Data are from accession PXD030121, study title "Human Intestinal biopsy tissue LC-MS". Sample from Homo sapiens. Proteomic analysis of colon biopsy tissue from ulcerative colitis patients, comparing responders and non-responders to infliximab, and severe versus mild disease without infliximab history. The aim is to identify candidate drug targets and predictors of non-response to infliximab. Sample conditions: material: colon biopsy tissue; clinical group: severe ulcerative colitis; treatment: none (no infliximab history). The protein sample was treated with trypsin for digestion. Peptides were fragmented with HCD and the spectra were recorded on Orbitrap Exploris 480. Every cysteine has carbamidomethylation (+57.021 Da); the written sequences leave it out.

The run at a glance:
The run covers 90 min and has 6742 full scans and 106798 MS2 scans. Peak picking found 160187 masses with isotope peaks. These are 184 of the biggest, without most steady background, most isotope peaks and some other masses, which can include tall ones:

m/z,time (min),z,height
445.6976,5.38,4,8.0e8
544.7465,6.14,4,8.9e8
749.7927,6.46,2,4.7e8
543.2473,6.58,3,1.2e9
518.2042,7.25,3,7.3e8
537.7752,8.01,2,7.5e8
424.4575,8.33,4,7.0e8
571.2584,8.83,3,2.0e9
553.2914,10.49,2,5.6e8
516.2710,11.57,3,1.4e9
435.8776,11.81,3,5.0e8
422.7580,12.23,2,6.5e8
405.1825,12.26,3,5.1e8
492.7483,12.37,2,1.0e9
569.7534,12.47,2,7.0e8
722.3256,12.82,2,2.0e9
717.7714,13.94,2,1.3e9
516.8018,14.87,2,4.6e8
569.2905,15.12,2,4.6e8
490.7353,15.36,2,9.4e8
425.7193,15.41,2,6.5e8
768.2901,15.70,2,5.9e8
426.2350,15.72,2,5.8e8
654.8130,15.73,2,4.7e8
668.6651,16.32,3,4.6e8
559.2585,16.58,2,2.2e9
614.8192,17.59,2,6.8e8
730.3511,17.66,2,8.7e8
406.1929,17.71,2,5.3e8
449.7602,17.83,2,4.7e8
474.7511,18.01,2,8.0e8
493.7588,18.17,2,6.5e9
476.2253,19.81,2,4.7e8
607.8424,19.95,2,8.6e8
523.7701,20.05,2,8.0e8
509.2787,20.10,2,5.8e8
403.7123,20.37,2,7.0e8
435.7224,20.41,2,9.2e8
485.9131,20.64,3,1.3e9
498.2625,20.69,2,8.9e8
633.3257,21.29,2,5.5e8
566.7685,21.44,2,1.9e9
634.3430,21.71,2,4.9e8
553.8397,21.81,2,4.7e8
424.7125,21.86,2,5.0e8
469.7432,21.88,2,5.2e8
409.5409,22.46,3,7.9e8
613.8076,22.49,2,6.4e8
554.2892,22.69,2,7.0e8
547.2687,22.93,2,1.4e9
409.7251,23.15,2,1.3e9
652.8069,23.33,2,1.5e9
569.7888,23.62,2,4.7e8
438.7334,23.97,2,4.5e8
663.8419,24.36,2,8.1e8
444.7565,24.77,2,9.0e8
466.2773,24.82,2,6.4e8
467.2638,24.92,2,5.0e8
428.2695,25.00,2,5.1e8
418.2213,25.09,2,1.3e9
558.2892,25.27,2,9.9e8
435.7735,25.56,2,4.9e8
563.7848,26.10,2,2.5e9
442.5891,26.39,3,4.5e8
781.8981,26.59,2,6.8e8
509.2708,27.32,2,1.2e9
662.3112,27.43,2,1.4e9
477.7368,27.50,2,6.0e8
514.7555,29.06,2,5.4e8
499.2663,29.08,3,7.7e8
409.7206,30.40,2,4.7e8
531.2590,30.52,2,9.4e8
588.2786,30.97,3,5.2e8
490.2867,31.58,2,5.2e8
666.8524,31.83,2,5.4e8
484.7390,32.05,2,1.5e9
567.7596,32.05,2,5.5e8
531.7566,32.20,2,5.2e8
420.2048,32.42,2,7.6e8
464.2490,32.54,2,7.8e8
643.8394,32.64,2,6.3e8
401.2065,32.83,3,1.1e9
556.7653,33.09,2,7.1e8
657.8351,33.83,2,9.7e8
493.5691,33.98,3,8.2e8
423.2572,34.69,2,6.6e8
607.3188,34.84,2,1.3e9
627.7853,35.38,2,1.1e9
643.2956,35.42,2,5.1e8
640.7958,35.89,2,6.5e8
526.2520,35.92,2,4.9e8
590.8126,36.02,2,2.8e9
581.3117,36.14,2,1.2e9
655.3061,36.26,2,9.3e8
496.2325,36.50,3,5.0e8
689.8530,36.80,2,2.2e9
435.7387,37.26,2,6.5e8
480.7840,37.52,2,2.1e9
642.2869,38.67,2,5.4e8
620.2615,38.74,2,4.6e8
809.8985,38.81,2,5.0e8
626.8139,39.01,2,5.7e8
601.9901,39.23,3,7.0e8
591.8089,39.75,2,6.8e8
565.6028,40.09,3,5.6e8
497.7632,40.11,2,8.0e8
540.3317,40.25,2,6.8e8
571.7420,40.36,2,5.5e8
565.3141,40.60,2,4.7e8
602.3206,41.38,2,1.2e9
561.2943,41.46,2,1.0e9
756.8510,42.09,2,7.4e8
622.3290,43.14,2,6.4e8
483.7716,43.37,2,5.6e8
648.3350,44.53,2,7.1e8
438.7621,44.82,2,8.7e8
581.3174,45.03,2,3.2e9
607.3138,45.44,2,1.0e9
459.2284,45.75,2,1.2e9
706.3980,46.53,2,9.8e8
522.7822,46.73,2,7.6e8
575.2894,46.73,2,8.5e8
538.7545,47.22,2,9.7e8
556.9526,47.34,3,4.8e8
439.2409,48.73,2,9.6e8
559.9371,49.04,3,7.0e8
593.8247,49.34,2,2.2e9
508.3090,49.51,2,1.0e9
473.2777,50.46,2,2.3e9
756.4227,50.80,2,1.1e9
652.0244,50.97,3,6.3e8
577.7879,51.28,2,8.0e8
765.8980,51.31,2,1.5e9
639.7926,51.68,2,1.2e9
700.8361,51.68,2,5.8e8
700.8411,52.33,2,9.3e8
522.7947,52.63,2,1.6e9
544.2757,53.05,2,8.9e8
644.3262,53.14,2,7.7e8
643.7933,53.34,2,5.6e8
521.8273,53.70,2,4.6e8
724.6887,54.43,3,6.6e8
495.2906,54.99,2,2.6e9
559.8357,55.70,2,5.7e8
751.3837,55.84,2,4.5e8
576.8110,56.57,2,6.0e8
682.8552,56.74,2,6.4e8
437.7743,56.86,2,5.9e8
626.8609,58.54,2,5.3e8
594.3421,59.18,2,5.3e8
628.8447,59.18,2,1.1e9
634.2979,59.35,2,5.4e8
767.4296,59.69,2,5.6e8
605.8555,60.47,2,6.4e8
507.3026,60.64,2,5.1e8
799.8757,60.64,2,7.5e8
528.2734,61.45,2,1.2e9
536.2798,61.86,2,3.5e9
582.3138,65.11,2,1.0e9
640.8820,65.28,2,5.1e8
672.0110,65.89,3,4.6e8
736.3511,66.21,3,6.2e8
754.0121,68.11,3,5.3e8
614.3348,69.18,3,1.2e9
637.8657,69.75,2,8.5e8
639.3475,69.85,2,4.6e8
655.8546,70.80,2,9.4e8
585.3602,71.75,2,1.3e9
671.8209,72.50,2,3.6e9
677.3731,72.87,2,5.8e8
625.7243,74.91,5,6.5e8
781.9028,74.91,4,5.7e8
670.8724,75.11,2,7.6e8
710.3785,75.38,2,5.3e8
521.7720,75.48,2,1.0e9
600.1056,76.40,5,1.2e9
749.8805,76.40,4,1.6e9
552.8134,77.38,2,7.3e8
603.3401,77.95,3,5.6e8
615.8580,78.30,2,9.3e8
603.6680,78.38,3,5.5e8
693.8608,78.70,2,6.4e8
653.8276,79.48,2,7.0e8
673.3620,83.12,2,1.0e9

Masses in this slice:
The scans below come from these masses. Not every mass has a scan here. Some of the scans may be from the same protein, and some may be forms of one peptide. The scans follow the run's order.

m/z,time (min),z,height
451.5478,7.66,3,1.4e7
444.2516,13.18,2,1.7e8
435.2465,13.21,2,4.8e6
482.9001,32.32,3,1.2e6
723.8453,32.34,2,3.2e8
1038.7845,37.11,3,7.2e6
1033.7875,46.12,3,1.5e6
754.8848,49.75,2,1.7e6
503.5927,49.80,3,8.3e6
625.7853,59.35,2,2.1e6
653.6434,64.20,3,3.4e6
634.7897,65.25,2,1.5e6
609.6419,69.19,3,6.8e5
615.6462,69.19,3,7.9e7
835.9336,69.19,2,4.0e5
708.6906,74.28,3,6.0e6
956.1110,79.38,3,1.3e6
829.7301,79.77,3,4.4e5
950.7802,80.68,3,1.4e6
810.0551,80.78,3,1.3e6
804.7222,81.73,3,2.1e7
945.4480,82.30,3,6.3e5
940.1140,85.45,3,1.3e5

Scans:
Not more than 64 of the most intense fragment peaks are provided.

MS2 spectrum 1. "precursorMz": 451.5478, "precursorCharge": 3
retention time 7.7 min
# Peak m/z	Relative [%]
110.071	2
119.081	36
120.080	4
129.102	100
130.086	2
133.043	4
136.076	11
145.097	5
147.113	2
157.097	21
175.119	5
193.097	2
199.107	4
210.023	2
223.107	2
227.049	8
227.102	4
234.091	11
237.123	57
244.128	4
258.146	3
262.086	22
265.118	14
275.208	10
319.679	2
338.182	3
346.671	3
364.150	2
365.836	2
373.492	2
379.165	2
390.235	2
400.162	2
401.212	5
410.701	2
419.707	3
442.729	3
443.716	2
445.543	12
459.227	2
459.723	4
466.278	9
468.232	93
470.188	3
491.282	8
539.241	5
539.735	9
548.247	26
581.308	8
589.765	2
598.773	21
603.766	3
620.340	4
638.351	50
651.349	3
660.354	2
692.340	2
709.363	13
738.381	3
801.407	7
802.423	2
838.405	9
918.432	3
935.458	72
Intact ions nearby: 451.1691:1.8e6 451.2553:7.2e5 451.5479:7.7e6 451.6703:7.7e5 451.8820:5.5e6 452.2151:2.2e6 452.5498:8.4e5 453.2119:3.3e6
Fragment matches: 175.119 = y1 | 338.182 = y2 | 466.278 = y3 | 581.308 = y4 | 709.363 = y5 | 838.405 = y6 | 419.707 = y6 2+ | 935.458 = y7 | 468.232 = y7 2+ | 548.247 = y8 2+ | 365.836 = y8 3+ | 598.773 = y9 2+ | 157.097 = b2 | 258.146 = b3 | 589.765 = b10 2+ | 692.340 = y5-NH3 | 346.671 = y5-NH3 2+ | 410.701 = y6-H2O 2+ | 918.432 = y7-NH3 | 459.227 = y7-H2O 2+ | 459.723 = y7-NH3 2+ | 539.241 = y8-H2O 2+ | 539.735 = y8-NH3 2+ | 400.162 = b4-H2O | 129.102 = a2 | 445.543 = prec-H2O 3+ | 199.107 = internal PE-CO | 227.102 = internal PE | 234.091 = internal TC-CO | 244.128 = internal DK | 262.086 = internal TC | 470.188 = internal PEQD | 133.043 = imm(C(cam)) | 136.076 = imm(Y)
Ranked matches:
- GVTCPEQDKYR (confident)

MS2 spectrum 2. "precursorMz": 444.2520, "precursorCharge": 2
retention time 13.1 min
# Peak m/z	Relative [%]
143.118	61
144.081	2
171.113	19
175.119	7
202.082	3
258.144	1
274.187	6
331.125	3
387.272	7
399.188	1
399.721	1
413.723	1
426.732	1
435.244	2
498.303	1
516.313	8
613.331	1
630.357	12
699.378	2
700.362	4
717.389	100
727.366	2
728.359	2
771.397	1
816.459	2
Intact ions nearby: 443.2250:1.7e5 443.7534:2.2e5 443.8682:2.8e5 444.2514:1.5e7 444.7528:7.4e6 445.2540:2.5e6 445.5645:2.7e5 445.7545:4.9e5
Fragment matches: 175.119 = y1 | 274.187 = y2 | 387.272 = y3 | 516.313 = y4 | 630.357 = y5 | 717.389 = y6 | 816.459 = y7 | 171.113 = b2 | 258.144 = b3 | 498.303 = y4-H2O | 613.331 = y5-NH3 | 699.378 = y6-H2O | 700.362 = y6-NH3 | 143.118 = a2 | 435.244 = prec-H2O 2+ | 202.082 = internal SN | 331.125 = internal SNE
Ranked matches:
- AVSNEIVR (confident)

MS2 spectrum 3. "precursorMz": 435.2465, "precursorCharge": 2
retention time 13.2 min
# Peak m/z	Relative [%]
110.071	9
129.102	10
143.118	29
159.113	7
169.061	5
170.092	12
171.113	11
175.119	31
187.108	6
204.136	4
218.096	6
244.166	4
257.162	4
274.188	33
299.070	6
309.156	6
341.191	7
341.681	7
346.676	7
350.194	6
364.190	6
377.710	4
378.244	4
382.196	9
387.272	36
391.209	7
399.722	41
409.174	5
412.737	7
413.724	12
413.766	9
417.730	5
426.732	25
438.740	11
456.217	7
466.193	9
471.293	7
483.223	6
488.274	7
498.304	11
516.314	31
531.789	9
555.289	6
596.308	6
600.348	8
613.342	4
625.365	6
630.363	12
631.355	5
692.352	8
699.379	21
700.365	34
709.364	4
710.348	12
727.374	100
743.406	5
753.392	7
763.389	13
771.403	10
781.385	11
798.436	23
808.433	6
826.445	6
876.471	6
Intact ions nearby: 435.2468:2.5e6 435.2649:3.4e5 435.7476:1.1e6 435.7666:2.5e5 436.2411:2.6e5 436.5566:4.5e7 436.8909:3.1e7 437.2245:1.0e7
Relative to scan 2, the neutral mass is about 18.01 Da lighter. The peaks in common include that scan's b2, y1, y2, y3, y4 and y5. Moved by the same mass: that scan's y6 to 699.379.
Fragment matches: 175.119 = y1 | 274.188 = y2 | 387.272 = y3 | 516.314 = y4 | 630.363 = y5 | 699.379 = y6 | 350.194 = y6 2+ | 171.113 = b2 | 483.223 = b5 | 596.308 = b6 | 257.162 = y2-NH3 | 498.304 = y4-H2O | 341.191 = y6-H2O 2+ | 341.681 = y6-NH3 2+ | 466.193 = b5-NH3 | 143.118 = a2 | 426.732 = prec-NH3 2+
Ranked matches:
- AVS(-h2o)NEIVR (fairly confident)

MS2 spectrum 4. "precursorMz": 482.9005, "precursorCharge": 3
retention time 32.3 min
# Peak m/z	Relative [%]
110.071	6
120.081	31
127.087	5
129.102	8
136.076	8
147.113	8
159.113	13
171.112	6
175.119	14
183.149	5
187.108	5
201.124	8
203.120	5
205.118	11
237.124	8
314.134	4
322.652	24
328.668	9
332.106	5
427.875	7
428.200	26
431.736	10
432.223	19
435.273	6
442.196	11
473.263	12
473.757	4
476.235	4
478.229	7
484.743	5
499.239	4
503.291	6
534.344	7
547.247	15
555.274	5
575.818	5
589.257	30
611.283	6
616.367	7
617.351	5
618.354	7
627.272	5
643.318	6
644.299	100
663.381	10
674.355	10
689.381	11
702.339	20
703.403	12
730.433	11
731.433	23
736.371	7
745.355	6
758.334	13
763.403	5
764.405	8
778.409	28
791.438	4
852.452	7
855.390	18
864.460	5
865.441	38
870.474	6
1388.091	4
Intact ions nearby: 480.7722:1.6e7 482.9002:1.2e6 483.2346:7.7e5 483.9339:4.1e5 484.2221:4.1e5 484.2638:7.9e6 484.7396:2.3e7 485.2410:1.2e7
Fragment matches: 175.119 = y1 | 432.223 = y3 | 547.247 = y4 | 644.299 = y5 | 322.652 = y5 2+ | 745.355 = y6 | 589.257 = b5 | 702.339 = b6 | 627.272 = y5-NH3 | 314.134 = y5-NH3 2+ | 484.743 = y8-H2O 2+ | 674.355 = a6 | 442.196 = internal PTDQ | 555.274 = internal PTDQL | 120.081 = imm(F)
Ranked matches:
- FPTDQLTPDQER (confident)

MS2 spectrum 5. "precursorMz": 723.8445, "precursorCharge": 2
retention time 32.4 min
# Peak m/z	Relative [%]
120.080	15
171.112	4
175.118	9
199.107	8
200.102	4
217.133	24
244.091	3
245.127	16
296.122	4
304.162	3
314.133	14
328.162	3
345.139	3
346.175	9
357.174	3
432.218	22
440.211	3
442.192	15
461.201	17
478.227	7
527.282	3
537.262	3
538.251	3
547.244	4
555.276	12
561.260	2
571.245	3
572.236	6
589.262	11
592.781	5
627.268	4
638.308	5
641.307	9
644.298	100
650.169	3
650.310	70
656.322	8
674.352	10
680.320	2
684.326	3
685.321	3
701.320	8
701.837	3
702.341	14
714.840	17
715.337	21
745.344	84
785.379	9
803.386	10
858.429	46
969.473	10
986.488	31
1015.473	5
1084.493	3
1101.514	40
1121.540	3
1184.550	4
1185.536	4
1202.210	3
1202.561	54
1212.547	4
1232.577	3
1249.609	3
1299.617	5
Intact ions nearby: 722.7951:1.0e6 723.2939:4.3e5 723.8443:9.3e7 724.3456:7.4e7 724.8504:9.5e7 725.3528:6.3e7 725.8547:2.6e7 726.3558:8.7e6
Same neutral mass as scan 4, in a different charge state and at about the same time. The peaks in common include scan 4's b5, b6, y1, y3, y4, y5 and y6.
Fragment matches: 175.118 = y1 | 304.162 = y2 | 432.218 = y3 | 547.244 = y4 | 644.298 = y5 | 745.344 = y6 | 858.429 = y7 | 986.488 = y8 | 1101.514 = y9 | 1202.561 = y10 | 1299.617 = y11 | 650.310 = y11 2+ | 245.127 = b2 | 346.175 = b3 | 461.201 = b4 | 589.262 = b5 | 702.341 = b6 | 803.386 = b7 | 1015.473 = b9 | 627.268 = y5-NH3 | 1084.493 = y9-NH3 | 1184.550 = y10-H2O | 1185.536 = y10-NH3 | 592.781 = y10-H2O 2+ | 641.307 = y11-H2O 2+ | 328.162 = b3-H2O | 571.245 = b5-H2O | 572.236 = b5-NH3 | 684.326 = b6-H2O | 685.321 = b6-NH3 | 785.379 = b7-H2O | 217.133 = a2 | 561.260 = a5 | 674.352 = a6 | 714.840 = prec-H2O 2+ | 715.337 = prec-NH3 2+ | 171.112 = internal PT-CO | 199.107 = internal PT | 244.091 = internal DQ | 296.122 = internal PTD-H2O | 314.133 = internal PTD | 345.139 = internal TDQ | 357.174 = internal DQL | 442.192 = internal PTDQ | 555.276 = internal PTDQL | 656.322 = internal PTDQLT | 120.080 = imm(F)
Ranked matches:
- FPTDQLTPDQER (confident)

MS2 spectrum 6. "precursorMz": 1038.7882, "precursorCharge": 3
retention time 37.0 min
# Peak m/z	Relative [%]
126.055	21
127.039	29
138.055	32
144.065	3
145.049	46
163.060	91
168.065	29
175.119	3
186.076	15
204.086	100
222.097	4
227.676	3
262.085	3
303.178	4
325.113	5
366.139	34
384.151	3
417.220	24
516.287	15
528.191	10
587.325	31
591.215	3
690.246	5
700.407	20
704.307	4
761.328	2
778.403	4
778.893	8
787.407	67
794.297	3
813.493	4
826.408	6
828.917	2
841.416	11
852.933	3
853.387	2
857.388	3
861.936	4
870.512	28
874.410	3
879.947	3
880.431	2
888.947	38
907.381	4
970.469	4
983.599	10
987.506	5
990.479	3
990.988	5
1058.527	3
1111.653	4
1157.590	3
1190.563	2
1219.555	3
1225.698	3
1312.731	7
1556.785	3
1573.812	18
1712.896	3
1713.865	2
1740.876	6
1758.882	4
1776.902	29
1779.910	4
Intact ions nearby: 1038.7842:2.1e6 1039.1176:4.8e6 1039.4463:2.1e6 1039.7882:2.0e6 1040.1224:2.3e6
Fragment matches: 175.119 = y1 | 303.178 = y2 | 417.220 = y3 | 516.287 = y4 | 587.325 = y5 | 700.407 = y6 | 813.493 = y7 | 870.512 = y8 | 983.599 = y9 | 1111.653 = y10 | 1225.698 = y11 | 1312.731 = y12 | 262.085 = b2 | 591.215 = b5 | 704.307 = b6 | 761.328 = b7 | 874.410 = b8 | 1058.527 = b10 | 1157.590 = b11 | 857.388 = b8-NH3 | 970.469 = b9-NH3 | 138.055 = HexNAc fragment | 144.065 = HexNAc fragment | 168.065 = HexNAc-2H2O | 186.076 = HexNAc-H2O | 204.086 = HexNAc | 366.139 = HexHexNAc | 528.191 = Hex2HexNAc | 787.407 = Y0 2+ | 888.947 = Y1 2+ | 990.479 = Y2 2+ | 1573.812 = Y0 | 1776.902 = Y1 | 990.988 = Y2 2+ isotope
Ranked matches:
- N(HexNAc2Hex7)M(ox)SNQLGLLAVNQR (fairly confident)

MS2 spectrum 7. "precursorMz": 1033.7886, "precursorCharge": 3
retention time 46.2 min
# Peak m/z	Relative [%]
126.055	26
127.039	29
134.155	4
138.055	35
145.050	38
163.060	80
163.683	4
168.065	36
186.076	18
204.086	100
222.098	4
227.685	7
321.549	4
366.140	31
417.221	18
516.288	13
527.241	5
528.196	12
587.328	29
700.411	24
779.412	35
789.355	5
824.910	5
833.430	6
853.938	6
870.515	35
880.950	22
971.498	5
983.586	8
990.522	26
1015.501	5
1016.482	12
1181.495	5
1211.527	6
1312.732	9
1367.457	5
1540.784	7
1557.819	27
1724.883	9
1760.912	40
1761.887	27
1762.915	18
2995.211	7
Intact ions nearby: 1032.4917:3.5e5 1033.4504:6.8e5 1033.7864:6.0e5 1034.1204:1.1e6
Fragment matches: 417.221 = y3 | 516.288 = y4 | 587.328 = y5 | 700.411 = y6 | 870.515 = y8 | 1312.732 = y12 | 971.498 = b9 | 138.055 = HexNAc fragment | 168.065 = HexNAc-2H2O | 186.076 = HexNAc-H2O | 204.086 = HexNAc | 366.140 = HexHexNAc | 528.196 = Hex2HexNAc | 779.412 = Y0 2+ | 880.950 = Y1 2+ | 1557.819 = Y0
Ranked matches:
- N(HexNAc2Hex7)MSNQLGLLAVNQR at M+1 (fairly confident)

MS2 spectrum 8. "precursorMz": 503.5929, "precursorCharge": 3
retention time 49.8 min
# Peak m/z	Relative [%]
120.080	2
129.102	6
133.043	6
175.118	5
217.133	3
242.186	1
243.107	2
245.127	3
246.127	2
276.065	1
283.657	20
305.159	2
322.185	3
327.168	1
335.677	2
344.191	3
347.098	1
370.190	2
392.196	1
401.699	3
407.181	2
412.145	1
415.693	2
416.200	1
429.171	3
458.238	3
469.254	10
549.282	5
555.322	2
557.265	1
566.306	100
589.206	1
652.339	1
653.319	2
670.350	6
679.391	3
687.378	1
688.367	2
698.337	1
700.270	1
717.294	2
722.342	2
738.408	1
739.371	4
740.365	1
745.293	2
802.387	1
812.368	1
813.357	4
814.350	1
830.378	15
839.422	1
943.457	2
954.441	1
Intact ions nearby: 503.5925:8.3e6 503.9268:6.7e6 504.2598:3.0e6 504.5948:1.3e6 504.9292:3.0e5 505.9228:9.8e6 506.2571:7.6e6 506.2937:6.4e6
Fragment matches: 175.118 = y1 | 322.185 = y2 | 469.254 = y3 | 566.306 = y4 | 283.657 = y4 2+ | 679.391 = y5 | 839.422 = y6 | 954.441 = y7 | 698.337 = y11 2+ | 242.186 = b2 | 555.322 = b5 | 670.350 = b6 | 335.677 = b6 2+ | 830.378 = b7 | 415.693 = b7 2+ | 943.457 = b8 | 305.159 = y2-NH3 | 549.282 = y4-NH3 | 652.339 = b6-H2O | 653.319 = b6-NH3 | 327.168 = b6-NH3 2+ | 812.368 = b7-H2O | 813.357 = b7-NH3 | 407.181 = b7-NH3 2+ | 802.387 = a7 | 217.133 = internal PF-CO | 243.107 = internal NQ | 245.127 = internal PF | 276.065 = internal DC | 347.098 = internal ADC | 392.196 = internal PFF | 429.171 = internal NQAD | 120.080 = imm(F) | 133.043 = imm(C(cam))
Ranked matches:
- IKNQADCIPFFR (confident)

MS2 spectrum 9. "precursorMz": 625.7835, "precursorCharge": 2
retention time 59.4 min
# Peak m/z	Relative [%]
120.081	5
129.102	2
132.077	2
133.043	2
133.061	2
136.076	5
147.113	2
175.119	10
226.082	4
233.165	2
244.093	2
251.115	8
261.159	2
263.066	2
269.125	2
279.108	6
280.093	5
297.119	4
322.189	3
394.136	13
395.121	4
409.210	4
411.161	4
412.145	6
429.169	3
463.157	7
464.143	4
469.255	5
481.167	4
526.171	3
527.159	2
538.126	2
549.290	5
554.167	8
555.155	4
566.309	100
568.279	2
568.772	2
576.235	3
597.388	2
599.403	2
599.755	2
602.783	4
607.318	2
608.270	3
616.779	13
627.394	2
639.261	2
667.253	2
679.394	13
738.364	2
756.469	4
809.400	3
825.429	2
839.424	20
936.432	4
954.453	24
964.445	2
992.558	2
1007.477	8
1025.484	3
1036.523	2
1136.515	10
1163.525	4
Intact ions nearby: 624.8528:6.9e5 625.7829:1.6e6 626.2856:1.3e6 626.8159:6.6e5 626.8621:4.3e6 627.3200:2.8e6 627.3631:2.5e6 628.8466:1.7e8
Fragment matches: 175.119 = y1 | 322.189 = y2 | 469.255 = y3 | 566.309 = y4 | 679.394 = y5 | 839.424 = y6 | 954.453 = y7 | 1025.484 = y8 | 226.082 = b2 | 297.119 = b3 | 412.145 = b4 | 549.290 = y4-NH3 | 936.432 = y7-H2O | 1007.477 = y8-H2O | 1136.515 = y9-NH3 | 568.279 = y9-H2O 2+ | 568.772 = y9-NH3 2+ | 279.108 = b3-H2O | 280.093 = b3-NH3 | 394.136 = b4-H2O | 395.121 = b4-NH3 | 554.167 = b5-H2O | 555.155 = b5-NH3 | 667.253 = b6-H2O | 269.125 = a3 | 616.779 = prec-H2O 2+ | 120.081 = imm(F) | 133.043 = imm(C(cam))
Ranked matches:
- N(-nh3)QADCIPFFR (tentative)
- NQ(-nh3)ADCIPFFR (doubtful)
These differ only in where the modification sits.

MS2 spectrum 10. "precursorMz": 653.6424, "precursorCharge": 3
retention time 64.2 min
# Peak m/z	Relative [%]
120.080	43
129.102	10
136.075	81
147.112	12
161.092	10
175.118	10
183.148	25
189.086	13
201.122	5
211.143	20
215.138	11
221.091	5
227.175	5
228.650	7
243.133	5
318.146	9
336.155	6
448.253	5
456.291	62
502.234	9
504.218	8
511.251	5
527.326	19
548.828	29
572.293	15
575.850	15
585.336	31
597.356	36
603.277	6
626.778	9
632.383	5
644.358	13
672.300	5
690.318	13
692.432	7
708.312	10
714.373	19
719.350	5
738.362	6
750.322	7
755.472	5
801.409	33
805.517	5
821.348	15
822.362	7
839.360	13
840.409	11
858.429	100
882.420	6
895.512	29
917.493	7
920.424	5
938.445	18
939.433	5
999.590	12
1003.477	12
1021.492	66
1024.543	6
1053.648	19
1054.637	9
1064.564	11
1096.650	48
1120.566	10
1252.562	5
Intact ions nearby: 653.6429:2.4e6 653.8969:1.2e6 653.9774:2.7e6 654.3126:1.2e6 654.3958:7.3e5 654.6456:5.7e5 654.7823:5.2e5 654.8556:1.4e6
Fragment matches: 175.118 = y1 | 456.291 = y4 | 228.650 = y4 2+ | 585.336 = y5 | 714.373 = y6 | 801.409 = y7 | 858.429 = y8 | 1021.492 = y9 | 511.251 = y9 2+ | 1120.566 = y10 | 189.086 = b2 | 336.155 = b3 | 708.312 = b7 | 839.360 = b8 | 840.409 = y8-H2O | 1003.477 = y9-H2O | 318.146 = b3-H2O | 603.277 = b6-H2O | 690.318 = b7-H2O | 821.348 = b8-H2O | 920.424 = b9-H2O | 161.092 = a2 | 183.148 = internal PL-CO | 211.143 = internal PL | 221.091 = internal YG | 120.080 = imm(F) | 136.075 = imm(Y)
Ranked matches:
- TSFVDASMVYGSEEPLAR (confident)

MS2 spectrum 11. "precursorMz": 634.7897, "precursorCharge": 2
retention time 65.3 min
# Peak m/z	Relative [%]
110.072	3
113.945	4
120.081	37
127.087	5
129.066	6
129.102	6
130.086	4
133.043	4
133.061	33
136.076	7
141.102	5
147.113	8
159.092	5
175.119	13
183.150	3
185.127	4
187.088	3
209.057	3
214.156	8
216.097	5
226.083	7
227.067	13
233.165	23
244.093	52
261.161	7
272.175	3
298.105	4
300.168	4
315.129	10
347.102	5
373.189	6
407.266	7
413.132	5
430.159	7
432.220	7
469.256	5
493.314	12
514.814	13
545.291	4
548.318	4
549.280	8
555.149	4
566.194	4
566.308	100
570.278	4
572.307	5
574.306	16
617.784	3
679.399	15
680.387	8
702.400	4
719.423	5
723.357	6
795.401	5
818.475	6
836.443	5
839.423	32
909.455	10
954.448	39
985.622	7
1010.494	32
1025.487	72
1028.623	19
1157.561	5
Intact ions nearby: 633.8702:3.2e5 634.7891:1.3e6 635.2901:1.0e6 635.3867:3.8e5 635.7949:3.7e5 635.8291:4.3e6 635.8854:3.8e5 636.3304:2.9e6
Against scan 8, the neutral mass is about 240.19 Da lighter. Recurring here: scan 8's y1, y3, y4, y5, y6 and y7. Shifted by that mass: scan 8's b5 to 315.129 (b3 here), b6 to 430.159 (b4 here).
Fragment matches: 175.119 = y1 | 469.256 = y3 | 566.308 = y4 | 679.399 = y5 | 839.423 = y6 | 954.448 = y7 | 1025.487 = y8 | 244.093 = b2 | 315.129 = b3 | 430.159 = b4 | 549.280 = y4-NH3 | 226.083 = b2-H2O | 227.067 = b2-NH3 | 298.105 = b3-NH3 | 413.132 = b4-NH3 | 216.097 = a2 | 347.102 = internal ADC | 120.081 = imm(F) | 133.043 = imm(C(cam))
Ranked matches:
- N(deam)QADCIPFFR (fairly confident)
- NQ(deam)ADCIPFFR (doubtful)
These differ only in where the modification sits.

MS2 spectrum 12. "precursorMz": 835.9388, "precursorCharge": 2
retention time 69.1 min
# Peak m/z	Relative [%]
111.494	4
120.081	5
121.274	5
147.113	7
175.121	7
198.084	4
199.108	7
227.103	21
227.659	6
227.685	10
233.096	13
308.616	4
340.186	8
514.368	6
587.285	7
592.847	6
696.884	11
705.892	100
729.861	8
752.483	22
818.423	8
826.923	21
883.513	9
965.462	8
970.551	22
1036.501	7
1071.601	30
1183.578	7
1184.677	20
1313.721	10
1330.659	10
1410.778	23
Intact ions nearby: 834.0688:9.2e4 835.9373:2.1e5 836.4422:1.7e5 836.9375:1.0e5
Fragment matches: 175.121 = y1 | 514.368 = y4 | 752.483 = y6 | 883.513 = y7 | 970.551 = y8 | 1071.601 = y9 | 1184.677 = y10 | 592.847 = y10 2+ | 1313.721 = y11 | 1410.778 = y12 | 705.892 = y12 2+ | 696.884 = y12-H2O 2+ | 233.096 = a2 | 826.923 = prec-H2O 2+ | 199.108 = internal PE-CO | 227.103 = internal PE | 340.186 = internal PEL
Ranked matches:
- EMPELTSMHTLLLR (confident)

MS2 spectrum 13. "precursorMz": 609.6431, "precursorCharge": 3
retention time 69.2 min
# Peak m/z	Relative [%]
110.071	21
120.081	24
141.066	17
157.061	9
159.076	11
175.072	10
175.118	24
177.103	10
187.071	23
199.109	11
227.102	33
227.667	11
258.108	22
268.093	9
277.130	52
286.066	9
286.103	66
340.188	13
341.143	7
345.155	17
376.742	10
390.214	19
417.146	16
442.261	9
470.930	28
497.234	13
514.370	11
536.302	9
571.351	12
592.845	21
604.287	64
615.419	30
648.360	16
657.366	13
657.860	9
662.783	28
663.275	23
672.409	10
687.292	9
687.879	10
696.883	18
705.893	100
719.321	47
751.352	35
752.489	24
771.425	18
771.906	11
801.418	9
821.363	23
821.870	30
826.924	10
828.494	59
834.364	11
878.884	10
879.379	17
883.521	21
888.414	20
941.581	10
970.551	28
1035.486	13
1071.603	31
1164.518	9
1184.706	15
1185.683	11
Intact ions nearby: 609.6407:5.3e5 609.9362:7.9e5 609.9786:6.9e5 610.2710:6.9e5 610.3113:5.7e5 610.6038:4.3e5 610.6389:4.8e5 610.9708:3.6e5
Against scan 12, this peptide measures about 156.04 Da heavier. The two peak together, so the shorter may have broken off the longer in the ion source. The peaks in common include that scan's y1, y4, y6, y7, y8, y9, y10 2+ and y12 2+.
Fragment matches: 175.118 = y1 | 514.370 = y4 | 615.419 = y5 | 752.489 = y6 | 376.742 = y6 2+ | 883.521 = y7 | 442.261 = y7 2+ | 970.551 = y8 | 1071.603 = y9 | 536.302 = y9 2+ | 1184.706 = y10 | 592.845 = y10 2+ | 657.366 = y11 2+ | 705.893 = y12 2+ | 771.425 = y13 2+ | 826.924 = y14 2+ | 175.072 = b2 | 286.103 = b3 | 417.146 = b4 | 648.360 = y11-H2O 2+ | 696.883 = y12-H2O 2+ | 157.061 = b2-H2O | 268.093 = b3-H2O | 258.108 = a3 | 199.109 = internal PE-CO | 227.102 = internal PE | 340.188 = internal PEL | 110.071 = imm(H)
Ranked matches:
- SSE(-h2o)MPELTSMHTLLLR (fairly confident)

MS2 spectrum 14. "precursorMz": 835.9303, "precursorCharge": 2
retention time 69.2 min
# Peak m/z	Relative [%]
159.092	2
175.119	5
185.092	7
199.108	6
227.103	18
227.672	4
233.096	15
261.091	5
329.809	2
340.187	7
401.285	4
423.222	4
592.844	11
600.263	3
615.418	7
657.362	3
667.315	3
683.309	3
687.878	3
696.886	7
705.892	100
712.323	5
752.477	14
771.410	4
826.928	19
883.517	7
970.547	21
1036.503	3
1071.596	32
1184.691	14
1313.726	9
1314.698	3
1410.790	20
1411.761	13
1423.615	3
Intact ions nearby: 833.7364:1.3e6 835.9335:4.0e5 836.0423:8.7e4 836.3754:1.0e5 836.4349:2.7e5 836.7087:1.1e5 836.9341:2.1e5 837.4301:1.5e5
Same precursor as scan 12 and at about the same time. The peaks in common include that scan's y7, y8, y9, y10, y10 2+, y11, y12 and y12 2+.
Fragment matches: 175.119 = y1 | 401.285 = y3 | 615.418 = y5 | 752.477 = y6 | 883.517 = y7 | 970.547 = y8 | 1071.596 = y9 | 1184.691 = y10 | 592.844 = y10 2+ | 1313.726 = y11 | 657.362 = y11 2+ | 1410.790 = y12 | 705.892 = y12 2+ | 771.410 = y13 2+ | 261.091 = b2 | 600.263 = b5 | 696.886 = y12-H2O 2+ | 683.309 = b6-H2O | 233.096 = a2 | 826.928 = prec-H2O 2+ | 199.108 = internal PE-CO | 227.103 = internal PE | 340.187 = internal PEL
Ranked matches:
- EMPELTSMHTLLLR (confident)

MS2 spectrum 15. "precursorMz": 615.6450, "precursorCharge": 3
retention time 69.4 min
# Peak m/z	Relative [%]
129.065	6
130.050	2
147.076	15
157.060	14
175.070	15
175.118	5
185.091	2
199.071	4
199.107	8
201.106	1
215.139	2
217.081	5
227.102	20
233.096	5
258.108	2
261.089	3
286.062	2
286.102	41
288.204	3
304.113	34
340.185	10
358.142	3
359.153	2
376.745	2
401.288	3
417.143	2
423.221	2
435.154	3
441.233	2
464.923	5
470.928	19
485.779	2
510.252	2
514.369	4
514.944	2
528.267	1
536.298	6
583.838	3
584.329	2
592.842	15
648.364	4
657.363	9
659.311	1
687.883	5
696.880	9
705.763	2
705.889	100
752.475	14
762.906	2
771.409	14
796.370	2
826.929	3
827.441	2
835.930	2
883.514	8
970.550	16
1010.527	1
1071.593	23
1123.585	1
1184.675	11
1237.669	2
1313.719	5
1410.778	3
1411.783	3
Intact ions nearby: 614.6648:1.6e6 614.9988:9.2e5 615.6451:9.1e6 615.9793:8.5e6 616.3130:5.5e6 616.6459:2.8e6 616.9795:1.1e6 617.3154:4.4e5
Compared with scan 13, the neutral mass is about 18.01 Da heavier. Recurring here: that scan's y7, y8, y9, y9 2+, y10 2+, y11 2+, y12 2+ and y13 2+. Moved by the same mass, divided by the ion's charge: that scan's b3 to 304.113, b4 to 435.154, y14 2+ to 835.930.
Fragment matches: 175.118 = y1 | 288.204 = y2 | 401.288 = y3 | 514.369 = y4 | 752.475 = y6 | 376.745 = y6 2+ | 883.514 = y7 | 970.550 = y8 | 485.779 = y8 2+ | 1071.593 = y9 | 536.298 = y9 2+ | 1184.675 = y10 | 592.842 = y10 2+ | 1313.719 = y11 | 657.363 = y11 2+ | 1410.778 = y12 | 705.889 = y12 2+ | 771.409 = y13 2+ | 835.930 = y14 2+ | 175.070 = b2 | 304.113 = b3 | 435.154 = b4 | 583.838 = y10-H2O 2+ | 584.329 = y10-NH3 2+ | 648.364 = y11-H2O 2+ | 696.880 = y12-H2O 2+ | 826.929 = y14-H2O 2+ | 157.060 = b2-H2O | 286.102 = b3-H2O | 417.143 = b4-H2O | 147.076 = a2 | 199.071 = internal SE-H2O | 199.107 = internal PE-CO | 215.139 = internal LT | 217.081 = internal SE | 227.102 = internal PE | 233.096 = internal EM-CO | 261.089 = internal EM | 340.185 = internal PEL | 358.142 = internal EMP | 441.233 = internal PELT | 528.267 = internal PELTS | 1411.783 = y12 isotope
Ranked matches:
- SSEMPELTSMHTLLLR (confident)

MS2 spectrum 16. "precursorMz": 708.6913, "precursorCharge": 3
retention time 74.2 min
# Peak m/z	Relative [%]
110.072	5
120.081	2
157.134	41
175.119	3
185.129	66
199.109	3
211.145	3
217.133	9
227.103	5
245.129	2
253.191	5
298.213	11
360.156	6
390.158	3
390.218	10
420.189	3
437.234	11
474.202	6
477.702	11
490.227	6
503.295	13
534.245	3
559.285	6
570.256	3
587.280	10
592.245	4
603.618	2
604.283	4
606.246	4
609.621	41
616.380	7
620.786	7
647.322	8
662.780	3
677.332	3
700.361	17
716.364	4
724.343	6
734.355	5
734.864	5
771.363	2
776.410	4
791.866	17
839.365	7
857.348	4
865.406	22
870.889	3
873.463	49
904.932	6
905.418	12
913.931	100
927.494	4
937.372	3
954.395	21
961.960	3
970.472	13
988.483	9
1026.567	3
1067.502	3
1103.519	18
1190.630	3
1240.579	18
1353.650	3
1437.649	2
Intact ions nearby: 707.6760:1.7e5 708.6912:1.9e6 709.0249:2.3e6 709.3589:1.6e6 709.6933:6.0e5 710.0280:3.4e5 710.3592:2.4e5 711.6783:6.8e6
Fragment matches: 175.119 = y1 | 503.295 = y4 | 616.380 = y5 | 776.410 = y6 | 873.463 = y7 | 437.234 = y7 2+ | 988.483 = y8 | 1103.519 = y9 | 1240.579 = y10 | 620.786 = y10 2+ | 1353.650 = y11 | 677.332 = y11 2+ | 734.355 = y12 2+ | 791.866 = y13 2+ | 865.406 = y14 2+ | 913.931 = y15 2+ | 609.621 = y15 3+ | 970.472 = y16 2+ | 185.129 = b2 | 298.213 = b3 | 904.932 = y15-H2O 2+ | 905.418 = y15-NH3 2+ | 961.960 = y16-NH3 2+ | 157.134 = a2 | 211.145 = internal LP | 217.133 = internal PF-CO | 245.129 = internal PF | 360.156 = internal PFD | 474.202 = internal PFDN | 490.227 = internal FDNL | 587.280 = internal PFDNL | 724.343 = internal PFDNLH | 110.072 = imm(H) | 120.081 = imm(F)
Ranked matches:
- ALLPFDNLHDDPCLLTNR (confident)

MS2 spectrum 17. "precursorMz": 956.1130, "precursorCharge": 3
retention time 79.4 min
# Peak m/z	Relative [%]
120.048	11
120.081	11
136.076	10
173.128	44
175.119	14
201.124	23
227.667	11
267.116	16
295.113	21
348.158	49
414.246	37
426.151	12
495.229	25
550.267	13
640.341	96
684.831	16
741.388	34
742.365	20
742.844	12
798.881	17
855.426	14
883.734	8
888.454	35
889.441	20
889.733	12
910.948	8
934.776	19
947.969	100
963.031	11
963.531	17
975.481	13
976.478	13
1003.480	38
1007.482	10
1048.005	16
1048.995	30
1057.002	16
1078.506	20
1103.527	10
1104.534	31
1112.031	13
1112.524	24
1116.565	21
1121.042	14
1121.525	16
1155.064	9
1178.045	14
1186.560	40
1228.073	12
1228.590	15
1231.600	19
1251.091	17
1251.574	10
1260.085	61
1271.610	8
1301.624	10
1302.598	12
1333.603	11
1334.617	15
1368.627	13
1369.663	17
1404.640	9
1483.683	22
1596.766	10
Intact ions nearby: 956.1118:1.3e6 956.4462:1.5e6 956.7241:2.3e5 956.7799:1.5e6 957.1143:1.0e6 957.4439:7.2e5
Fragment matches: 175.119 = y1 | 414.246 = y4 | 640.341 = y6 | 741.388 = y7 | 888.454 = y8 | 1003.480 = y9 | 1116.565 = y10 | 1231.600 = y11 | 684.831 = y12 2+ | 1483.683 = y13 | 1596.766 = y14 | 798.881 = y14 2+ | 855.426 = y15 2+ | 947.969 = y17 2+ | 1057.002 = y18 2+ | 1121.042 = y19 2+ | 1186.560 = y20 2+ | 1260.085 = y21 2+ | 1333.603 = y22 2+ | 201.124 = b2 | 348.158 = b3 | 495.229 = b4 | 550.267 = y10-NH3 2+ | 910.948 = y16-NH3 2+ | 1048.005 = y18-H2O 2+ | 1112.031 = y19-H2O 2+ | 1112.524 = y19-NH3 2+ | 1178.045 = y20-NH3 2+ | 1251.091 = y21-H2O 2+ | 1251.574 = y21-NH3 2+ | 173.128 = a2 | 934.776 = prec-CH4SO 3+ | 267.116 = internal M(ox)F-CO | 295.113 = internal M(ox)F | 426.151 = internal M(ox)FM | 120.081 = imm(F)
Ranked matches:
- SLM(ox)FMQW(diox)GQLLDHDLDFTPEPAAR (fairly confident)

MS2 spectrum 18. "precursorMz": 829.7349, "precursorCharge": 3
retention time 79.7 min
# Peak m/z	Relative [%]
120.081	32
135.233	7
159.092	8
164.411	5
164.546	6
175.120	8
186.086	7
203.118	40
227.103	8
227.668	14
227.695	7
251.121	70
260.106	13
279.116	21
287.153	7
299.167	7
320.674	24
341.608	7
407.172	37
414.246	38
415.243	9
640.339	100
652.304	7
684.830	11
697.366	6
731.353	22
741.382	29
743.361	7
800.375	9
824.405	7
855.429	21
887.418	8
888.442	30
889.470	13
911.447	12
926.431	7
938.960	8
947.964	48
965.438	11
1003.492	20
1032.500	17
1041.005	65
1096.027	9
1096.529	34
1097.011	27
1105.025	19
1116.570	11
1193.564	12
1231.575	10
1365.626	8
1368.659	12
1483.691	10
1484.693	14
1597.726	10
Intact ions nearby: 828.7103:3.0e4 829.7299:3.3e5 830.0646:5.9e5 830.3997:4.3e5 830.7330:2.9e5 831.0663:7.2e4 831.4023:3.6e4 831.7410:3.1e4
Against scan 17, this peptide measures about 379.13 Da lighter. The peaks in common include scan 17's y8, y9, y10, y11, y12 2+, y13, y15 2+ and y17 2+.
Fragment matches: 175.120 = y1 | 414.246 = y4 | 640.339 = y6 | 320.674 = y6 2+ | 741.382 = y7 | 888.442 = y8 | 1003.492 = y9 | 1116.570 = y10 | 1231.575 = y11 | 1368.659 = y12 | 684.830 = y12 2+ | 1483.691 = y13 | 855.429 = y15 2+ | 947.964 = y17 2+ | 1041.005 = y18 2+ | 1105.025 = y19 2+ | 279.116 = b2 | 407.172 = b3 | 1484.693 = b12 | 800.375 = b13 2+ | 938.960 = y17-H2O 2+ | 1032.500 = y18-NH3 2+ | 1096.027 = y19-H2O 2+ | 1096.529 = y19-NH3 2+ | 251.121 = a2 | 186.086 = internal GQ | 227.103 = internal PE | 260.106 = internal MQ | 120.081 = imm(F) | 159.092 = imm(W)
Ranked matches:
- FMQWGQLLDHDLDFTPEPAAR (confident)

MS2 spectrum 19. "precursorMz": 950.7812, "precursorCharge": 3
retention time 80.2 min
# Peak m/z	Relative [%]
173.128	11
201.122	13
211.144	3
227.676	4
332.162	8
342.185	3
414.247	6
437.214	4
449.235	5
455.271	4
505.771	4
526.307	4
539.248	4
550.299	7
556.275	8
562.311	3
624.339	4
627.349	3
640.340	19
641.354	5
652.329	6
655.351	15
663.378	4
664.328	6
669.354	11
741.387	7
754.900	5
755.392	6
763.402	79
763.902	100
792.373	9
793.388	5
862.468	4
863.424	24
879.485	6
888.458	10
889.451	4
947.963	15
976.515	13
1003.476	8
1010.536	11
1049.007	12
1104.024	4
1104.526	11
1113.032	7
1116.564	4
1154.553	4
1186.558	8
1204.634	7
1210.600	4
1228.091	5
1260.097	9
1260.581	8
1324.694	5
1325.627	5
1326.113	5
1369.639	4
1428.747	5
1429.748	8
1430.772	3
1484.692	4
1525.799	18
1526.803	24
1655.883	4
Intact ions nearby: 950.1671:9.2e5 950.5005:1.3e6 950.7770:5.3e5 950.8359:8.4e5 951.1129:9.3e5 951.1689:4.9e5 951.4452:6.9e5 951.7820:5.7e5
Relative to scan 17, the neutral mass is about 16.00 Da lighter. Shared peaks include scan 17's y6, y7, y8, y9, y10, y17 2+, y20 2+ and y21 2+. Moved by the same mass, divided by the ion's charge: scan 17's b3 to 332.162, y18 2+ to 1049.007, y19 2+ to 1113.032, y22 2+ to 1325.627.
Fragment matches: 414.247 = y4 | 640.340 = y6 | 741.387 = y7 | 888.458 = y8 | 1003.476 = y9 | 1116.564 = y10 | 947.963 = y17 2+ | 1049.007 = y18 2+ | 1113.032 = y19 2+ | 1186.558 = y20 2+ | 1260.097 = y21 2+ | 1325.627 = y22 2+ | 201.122 = b2 | 332.162 = b3 | 1104.024 = y19-H2O 2+ | 1104.526 = y19-NH3 2+ | 1154.553 = y20-CH4SO 2+ | 1228.091 = y21-CH4SO 2+ | 173.128 = a2
Ranked matches:
- SLMFM(ox)QW(ox)GQLLDHDLDFTPEPAAR (fairly confident)
- SLMFM(ox)QWGQLLDH(ox)DLDFTPEPAAR (doubtful)
These differ only in where the modification sits.
Apparently also in the isolation window: IQENALPLMLAEPPQNLIAQSQSGTGK (3+), giving 449.235 = y5 | 556.275 = b5 | 664.328 = y7 | 669.354 = b6 | 863.424 = y9 | 1010.536 = b9 | 1428.747 = y14 | 1525.799 = y15

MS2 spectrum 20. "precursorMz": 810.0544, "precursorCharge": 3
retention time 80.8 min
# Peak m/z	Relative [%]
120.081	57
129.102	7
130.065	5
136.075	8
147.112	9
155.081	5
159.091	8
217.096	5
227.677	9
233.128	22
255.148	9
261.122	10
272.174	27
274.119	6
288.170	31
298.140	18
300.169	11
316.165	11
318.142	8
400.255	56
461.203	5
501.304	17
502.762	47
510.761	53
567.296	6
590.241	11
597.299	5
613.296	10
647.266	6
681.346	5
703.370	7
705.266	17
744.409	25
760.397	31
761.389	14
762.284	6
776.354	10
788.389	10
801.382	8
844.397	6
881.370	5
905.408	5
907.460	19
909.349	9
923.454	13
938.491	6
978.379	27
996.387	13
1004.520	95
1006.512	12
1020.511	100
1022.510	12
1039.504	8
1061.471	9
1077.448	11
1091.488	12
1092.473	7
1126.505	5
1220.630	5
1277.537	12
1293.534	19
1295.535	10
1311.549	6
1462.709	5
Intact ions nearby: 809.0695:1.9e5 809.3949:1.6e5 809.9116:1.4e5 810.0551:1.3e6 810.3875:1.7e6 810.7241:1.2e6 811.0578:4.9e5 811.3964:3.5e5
Fragment matches: 147.112 = y1 | 400.255 = y4 | 501.304 = y5 | 703.370 = y6 | 760.397 = y7 | 923.454 = y8 | 1020.511 = y9 | 510.761 = y9 2+ | 567.296 = y10 2+ | 1220.630 = y11 | 300.169 = b2 | 597.299 = b5 | 1061.471 = b9 | 1295.535 = b11 | 129.102 = y1-H2O | 1277.537 = b11-H2O | 272.174 = a2 | 155.081 = internal PG | 233.128 = internal PY-CO | 261.122 = internal PY | 298.140 = internal PAE | 318.142 = internal PYG | 461.203 = internal PAEY | 590.241 = internal PAEYE | 705.266 = internal PAEYED | 120.081 = imm(F) | 136.075 = imm(Y) | 159.091 = imm(W)
Ranked matches:
- WLPAEYEDGFSLPYGW(ox)TPGVK (doubtful)
- WLP(ox)AEYEDGFSLPYGWTPGVK (doubtful)
- W(ox)LPAEYEDGFSLPYGWTPGVK (doubtful)
These differ only in where the modification sits.

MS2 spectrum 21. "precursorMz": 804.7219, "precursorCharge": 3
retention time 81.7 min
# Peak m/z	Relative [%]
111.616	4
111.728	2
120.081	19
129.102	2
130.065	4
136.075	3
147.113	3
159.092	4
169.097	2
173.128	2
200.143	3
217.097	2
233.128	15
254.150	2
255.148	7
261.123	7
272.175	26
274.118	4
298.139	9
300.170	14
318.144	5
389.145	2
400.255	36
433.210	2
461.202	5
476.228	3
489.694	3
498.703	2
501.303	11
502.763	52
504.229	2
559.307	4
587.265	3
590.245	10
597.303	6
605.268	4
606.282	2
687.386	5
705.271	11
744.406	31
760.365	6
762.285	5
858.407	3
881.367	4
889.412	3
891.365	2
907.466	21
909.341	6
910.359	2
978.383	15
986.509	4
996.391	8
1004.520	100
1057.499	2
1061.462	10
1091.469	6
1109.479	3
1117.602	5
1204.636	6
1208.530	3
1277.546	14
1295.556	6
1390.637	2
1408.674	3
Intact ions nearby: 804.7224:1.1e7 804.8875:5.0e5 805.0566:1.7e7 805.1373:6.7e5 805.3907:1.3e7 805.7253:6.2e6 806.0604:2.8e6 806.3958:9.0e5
Fragment matches: 147.113 = y1 | 400.255 = y4 | 501.303 = y5 | 687.386 = y6 | 744.406 = y7 | 907.466 = y8 | 1004.520 = y9 | 502.763 = y9 2+ | 1117.602 = y10 | 559.307 = y10 2+ | 1204.636 = y11 | 300.170 = b2 | 597.303 = b5 | 760.365 = b6 | 889.412 = b7 | 1061.462 = b9 | 1208.530 = b10 | 1295.556 = b11 | 129.102 = y1-H2O | 986.509 = y9-H2O | 1277.546 = b11-H2O | 1390.637 = b12-H2O | 272.175 = a2 | 169.097 = internal PA | 233.128 = internal PY-CO | 254.150 = internal PGV | 261.123 = internal PY | 298.139 = internal PAE | 318.144 = internal PYG | 461.202 = internal PAEY | 590.245 = internal PAEYE | 605.268 = internal PYGWT | 705.271 = internal PAEYED | 120.081 = imm(F) | 136.075 = imm(Y) | 159.092 = imm(W)
Ranked matches:
- WLPAEYEDGFSLPYGWTPGVK (confident)

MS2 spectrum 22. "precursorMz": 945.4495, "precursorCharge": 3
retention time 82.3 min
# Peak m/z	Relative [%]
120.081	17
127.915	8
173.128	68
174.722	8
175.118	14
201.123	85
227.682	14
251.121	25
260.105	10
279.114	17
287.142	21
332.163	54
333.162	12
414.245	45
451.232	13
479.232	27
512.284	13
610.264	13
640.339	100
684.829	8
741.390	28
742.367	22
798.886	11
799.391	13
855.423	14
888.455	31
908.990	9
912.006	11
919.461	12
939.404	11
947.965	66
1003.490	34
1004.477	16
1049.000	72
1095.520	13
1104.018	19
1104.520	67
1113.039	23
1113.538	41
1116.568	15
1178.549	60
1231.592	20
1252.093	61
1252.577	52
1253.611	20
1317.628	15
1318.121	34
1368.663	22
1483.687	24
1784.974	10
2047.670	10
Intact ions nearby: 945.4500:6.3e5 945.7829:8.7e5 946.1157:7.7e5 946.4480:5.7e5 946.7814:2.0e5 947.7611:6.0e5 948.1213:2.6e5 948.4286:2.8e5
Compared with scan 19, the neutral mass is about 16.00 Da lighter. Recurring here: that scan's y6, y7, y8, y9, y10, y17 2+, y18 2+ and y19 2+. Shifted by that mass, divided by the ion's charge: that scan's y20 2+ to 1178.549, y21 2+ to 1252.093, y22 2+ to 1317.628.
Fragment matches: 175.118 = y1 | 414.245 = y4 | 640.339 = y6 | 741.390 = y7 | 888.455 = y8 | 1003.490 = y9 | 1116.568 = y10 | 1231.592 = y11 | 1368.663 = y12 | 684.829 = y12 2+ | 1483.687 = y13 | 798.886 = y14 2+ | 855.423 = y15 2+ | 919.461 = y16 2+ | 947.965 = y17 2+ | 1049.000 = y18 2+ | 1113.039 = y19 2+ | 1178.549 = y20 2+ | 1252.093 = y21 2+ | 1317.628 = y22 2+ | 201.123 = b2 | 332.163 = b3 | 479.232 = b4 | 610.264 = b5 | 1104.018 = y19-H2O 2+ | 1104.520 = y19-NH3 2+ | 173.128 = a2 | 251.121 = internal MF-CO | 260.105 = internal MQ | 279.114 = internal MF | 120.081 = imm(F) | 799.391 = y14 2+ isotope | 1113.538 = y19 2+ isotope | 1318.121 = y22 2+ isotope
Ranked matches:
- SLMFMQW(ox)GQLLDHDLDFTPEPAAR (fairly confident)
- SLMFM(ox)QWGQLLDHDLDFTPEPAAR (doubtful)
These differ only in where the modification sits.

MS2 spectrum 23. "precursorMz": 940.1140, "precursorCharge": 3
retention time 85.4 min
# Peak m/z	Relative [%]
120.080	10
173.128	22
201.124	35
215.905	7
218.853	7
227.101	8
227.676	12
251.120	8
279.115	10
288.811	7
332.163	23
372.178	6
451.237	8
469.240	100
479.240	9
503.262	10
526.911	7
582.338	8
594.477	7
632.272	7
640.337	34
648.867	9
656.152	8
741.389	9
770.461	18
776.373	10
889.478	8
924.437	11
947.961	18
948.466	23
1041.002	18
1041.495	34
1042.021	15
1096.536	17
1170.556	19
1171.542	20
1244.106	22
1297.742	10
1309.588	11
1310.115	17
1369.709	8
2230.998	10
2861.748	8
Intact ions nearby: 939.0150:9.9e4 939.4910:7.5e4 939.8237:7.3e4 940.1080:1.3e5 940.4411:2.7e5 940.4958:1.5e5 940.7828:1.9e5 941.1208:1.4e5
Relative to scan 22, the neutral mass is about 16.01 Da lighter. The peaks in common include scan 22's b2, b3, b4, y6, y7 and y17 2+. Shifted by that mass, divided by the ion's charge: that scan's y18 2+ to 1041.002, y20 2+ to 1170.556, y21 2+ to 1244.106.
Fragment matches: 640.337 = y6 | 741.389 = y7 | 947.961 = y17 2+ | 1041.002 = y18 2+ | 1170.556 = y20 2+ | 1244.106 = y21 2+ | 1309.588 = y22 2+ | 201.124 = b2 | 332.163 = b3 | 479.240 = b4 | 1096.536 = y19-NH3 2+ | 173.128 = a2 | 451.237 = a4 | 120.080 = imm(F) | 948.466 = y17 2+ isotope | 1041.495 = y18 2+ isotope
Ranked matches:
- SLMFMQWGQLLDHDLDFTPEPAAR (fairly confident)

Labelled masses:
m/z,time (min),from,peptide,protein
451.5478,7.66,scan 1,GVTCPEQDKYR,MPO
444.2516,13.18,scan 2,AVSNEIVR,MPO
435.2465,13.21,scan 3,AVS(-h2o)NEIVR,MPO
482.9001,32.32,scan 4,FPTDQLTPDQER,MPO
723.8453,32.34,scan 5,FPTDQLTPDQER,MPO
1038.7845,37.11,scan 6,N(HexNAc2Hex7)M(ox)SNQLGLLAVNQR,MPO
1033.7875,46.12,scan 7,N(HexNAc2Hex7)MSNQLGLLAVNQR at M+1,MPO
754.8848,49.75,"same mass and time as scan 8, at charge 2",IKNQADCIPFFR,MPO
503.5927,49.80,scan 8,IKNQADCIPFFR,MPO
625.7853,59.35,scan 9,N(-nh3)QADCIPFFR (only a guess),"MPO, if the peptide is right"
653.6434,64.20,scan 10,TSFVDASMVYGSEEPLAR,MPO
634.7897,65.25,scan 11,N(deam)QADCIPFFR (site uncertain),MPO
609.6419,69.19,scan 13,SSE(-h2o)MPELTSMHTLLLR,MPO
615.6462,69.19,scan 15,SSEMPELTSMHTLLLR,MPO
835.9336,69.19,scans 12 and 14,EMPELTSMHTLLLR,MPO
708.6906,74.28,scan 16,ALLPFDNLHDDPCLLTNR,MPO (or a close relative)
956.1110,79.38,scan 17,SLM(ox)FMQW(diox)GQLLDHDLDFTPEPAAR,MPO
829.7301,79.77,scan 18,FMQWGQLLDHDLDFTPEPAAR,MPO
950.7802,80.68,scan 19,SLMFM(ox)QW(ox)GQLLDHDLDFTPEPAAR (site uncertain),MPO
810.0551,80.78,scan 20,WLPAEYEDGFSLPYGW(ox)TPGVK (only a guess),"MPO, if the peptide is right"
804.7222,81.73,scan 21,WLPAEYEDGFSLPYGWTPGVK,MPO
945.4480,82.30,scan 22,SLMFMQW(ox)GQLLDHDLDFTPEPAAR (site uncertain),MPO
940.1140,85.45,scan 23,SLMFMQWGQLLDHDLDFTPEPAAR,MPO

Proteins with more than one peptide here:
- Scans 1, 2, 3, 4, 5, 6, 7, 8, 10, 11, 12, 13, 14, 15, 16, 17, 18, 19, 21, 22 and 23: 13 peptides of Myeloperoxidase (MPO, P05164). These scans cover residues 164-174, 198-218, 229-272, 303-314, 334-351, 355-368, 375-392 and 406-421 of its 745 residues. 1 of the peptides could also come from a close relative. Scans 9 and 20 may belong here too.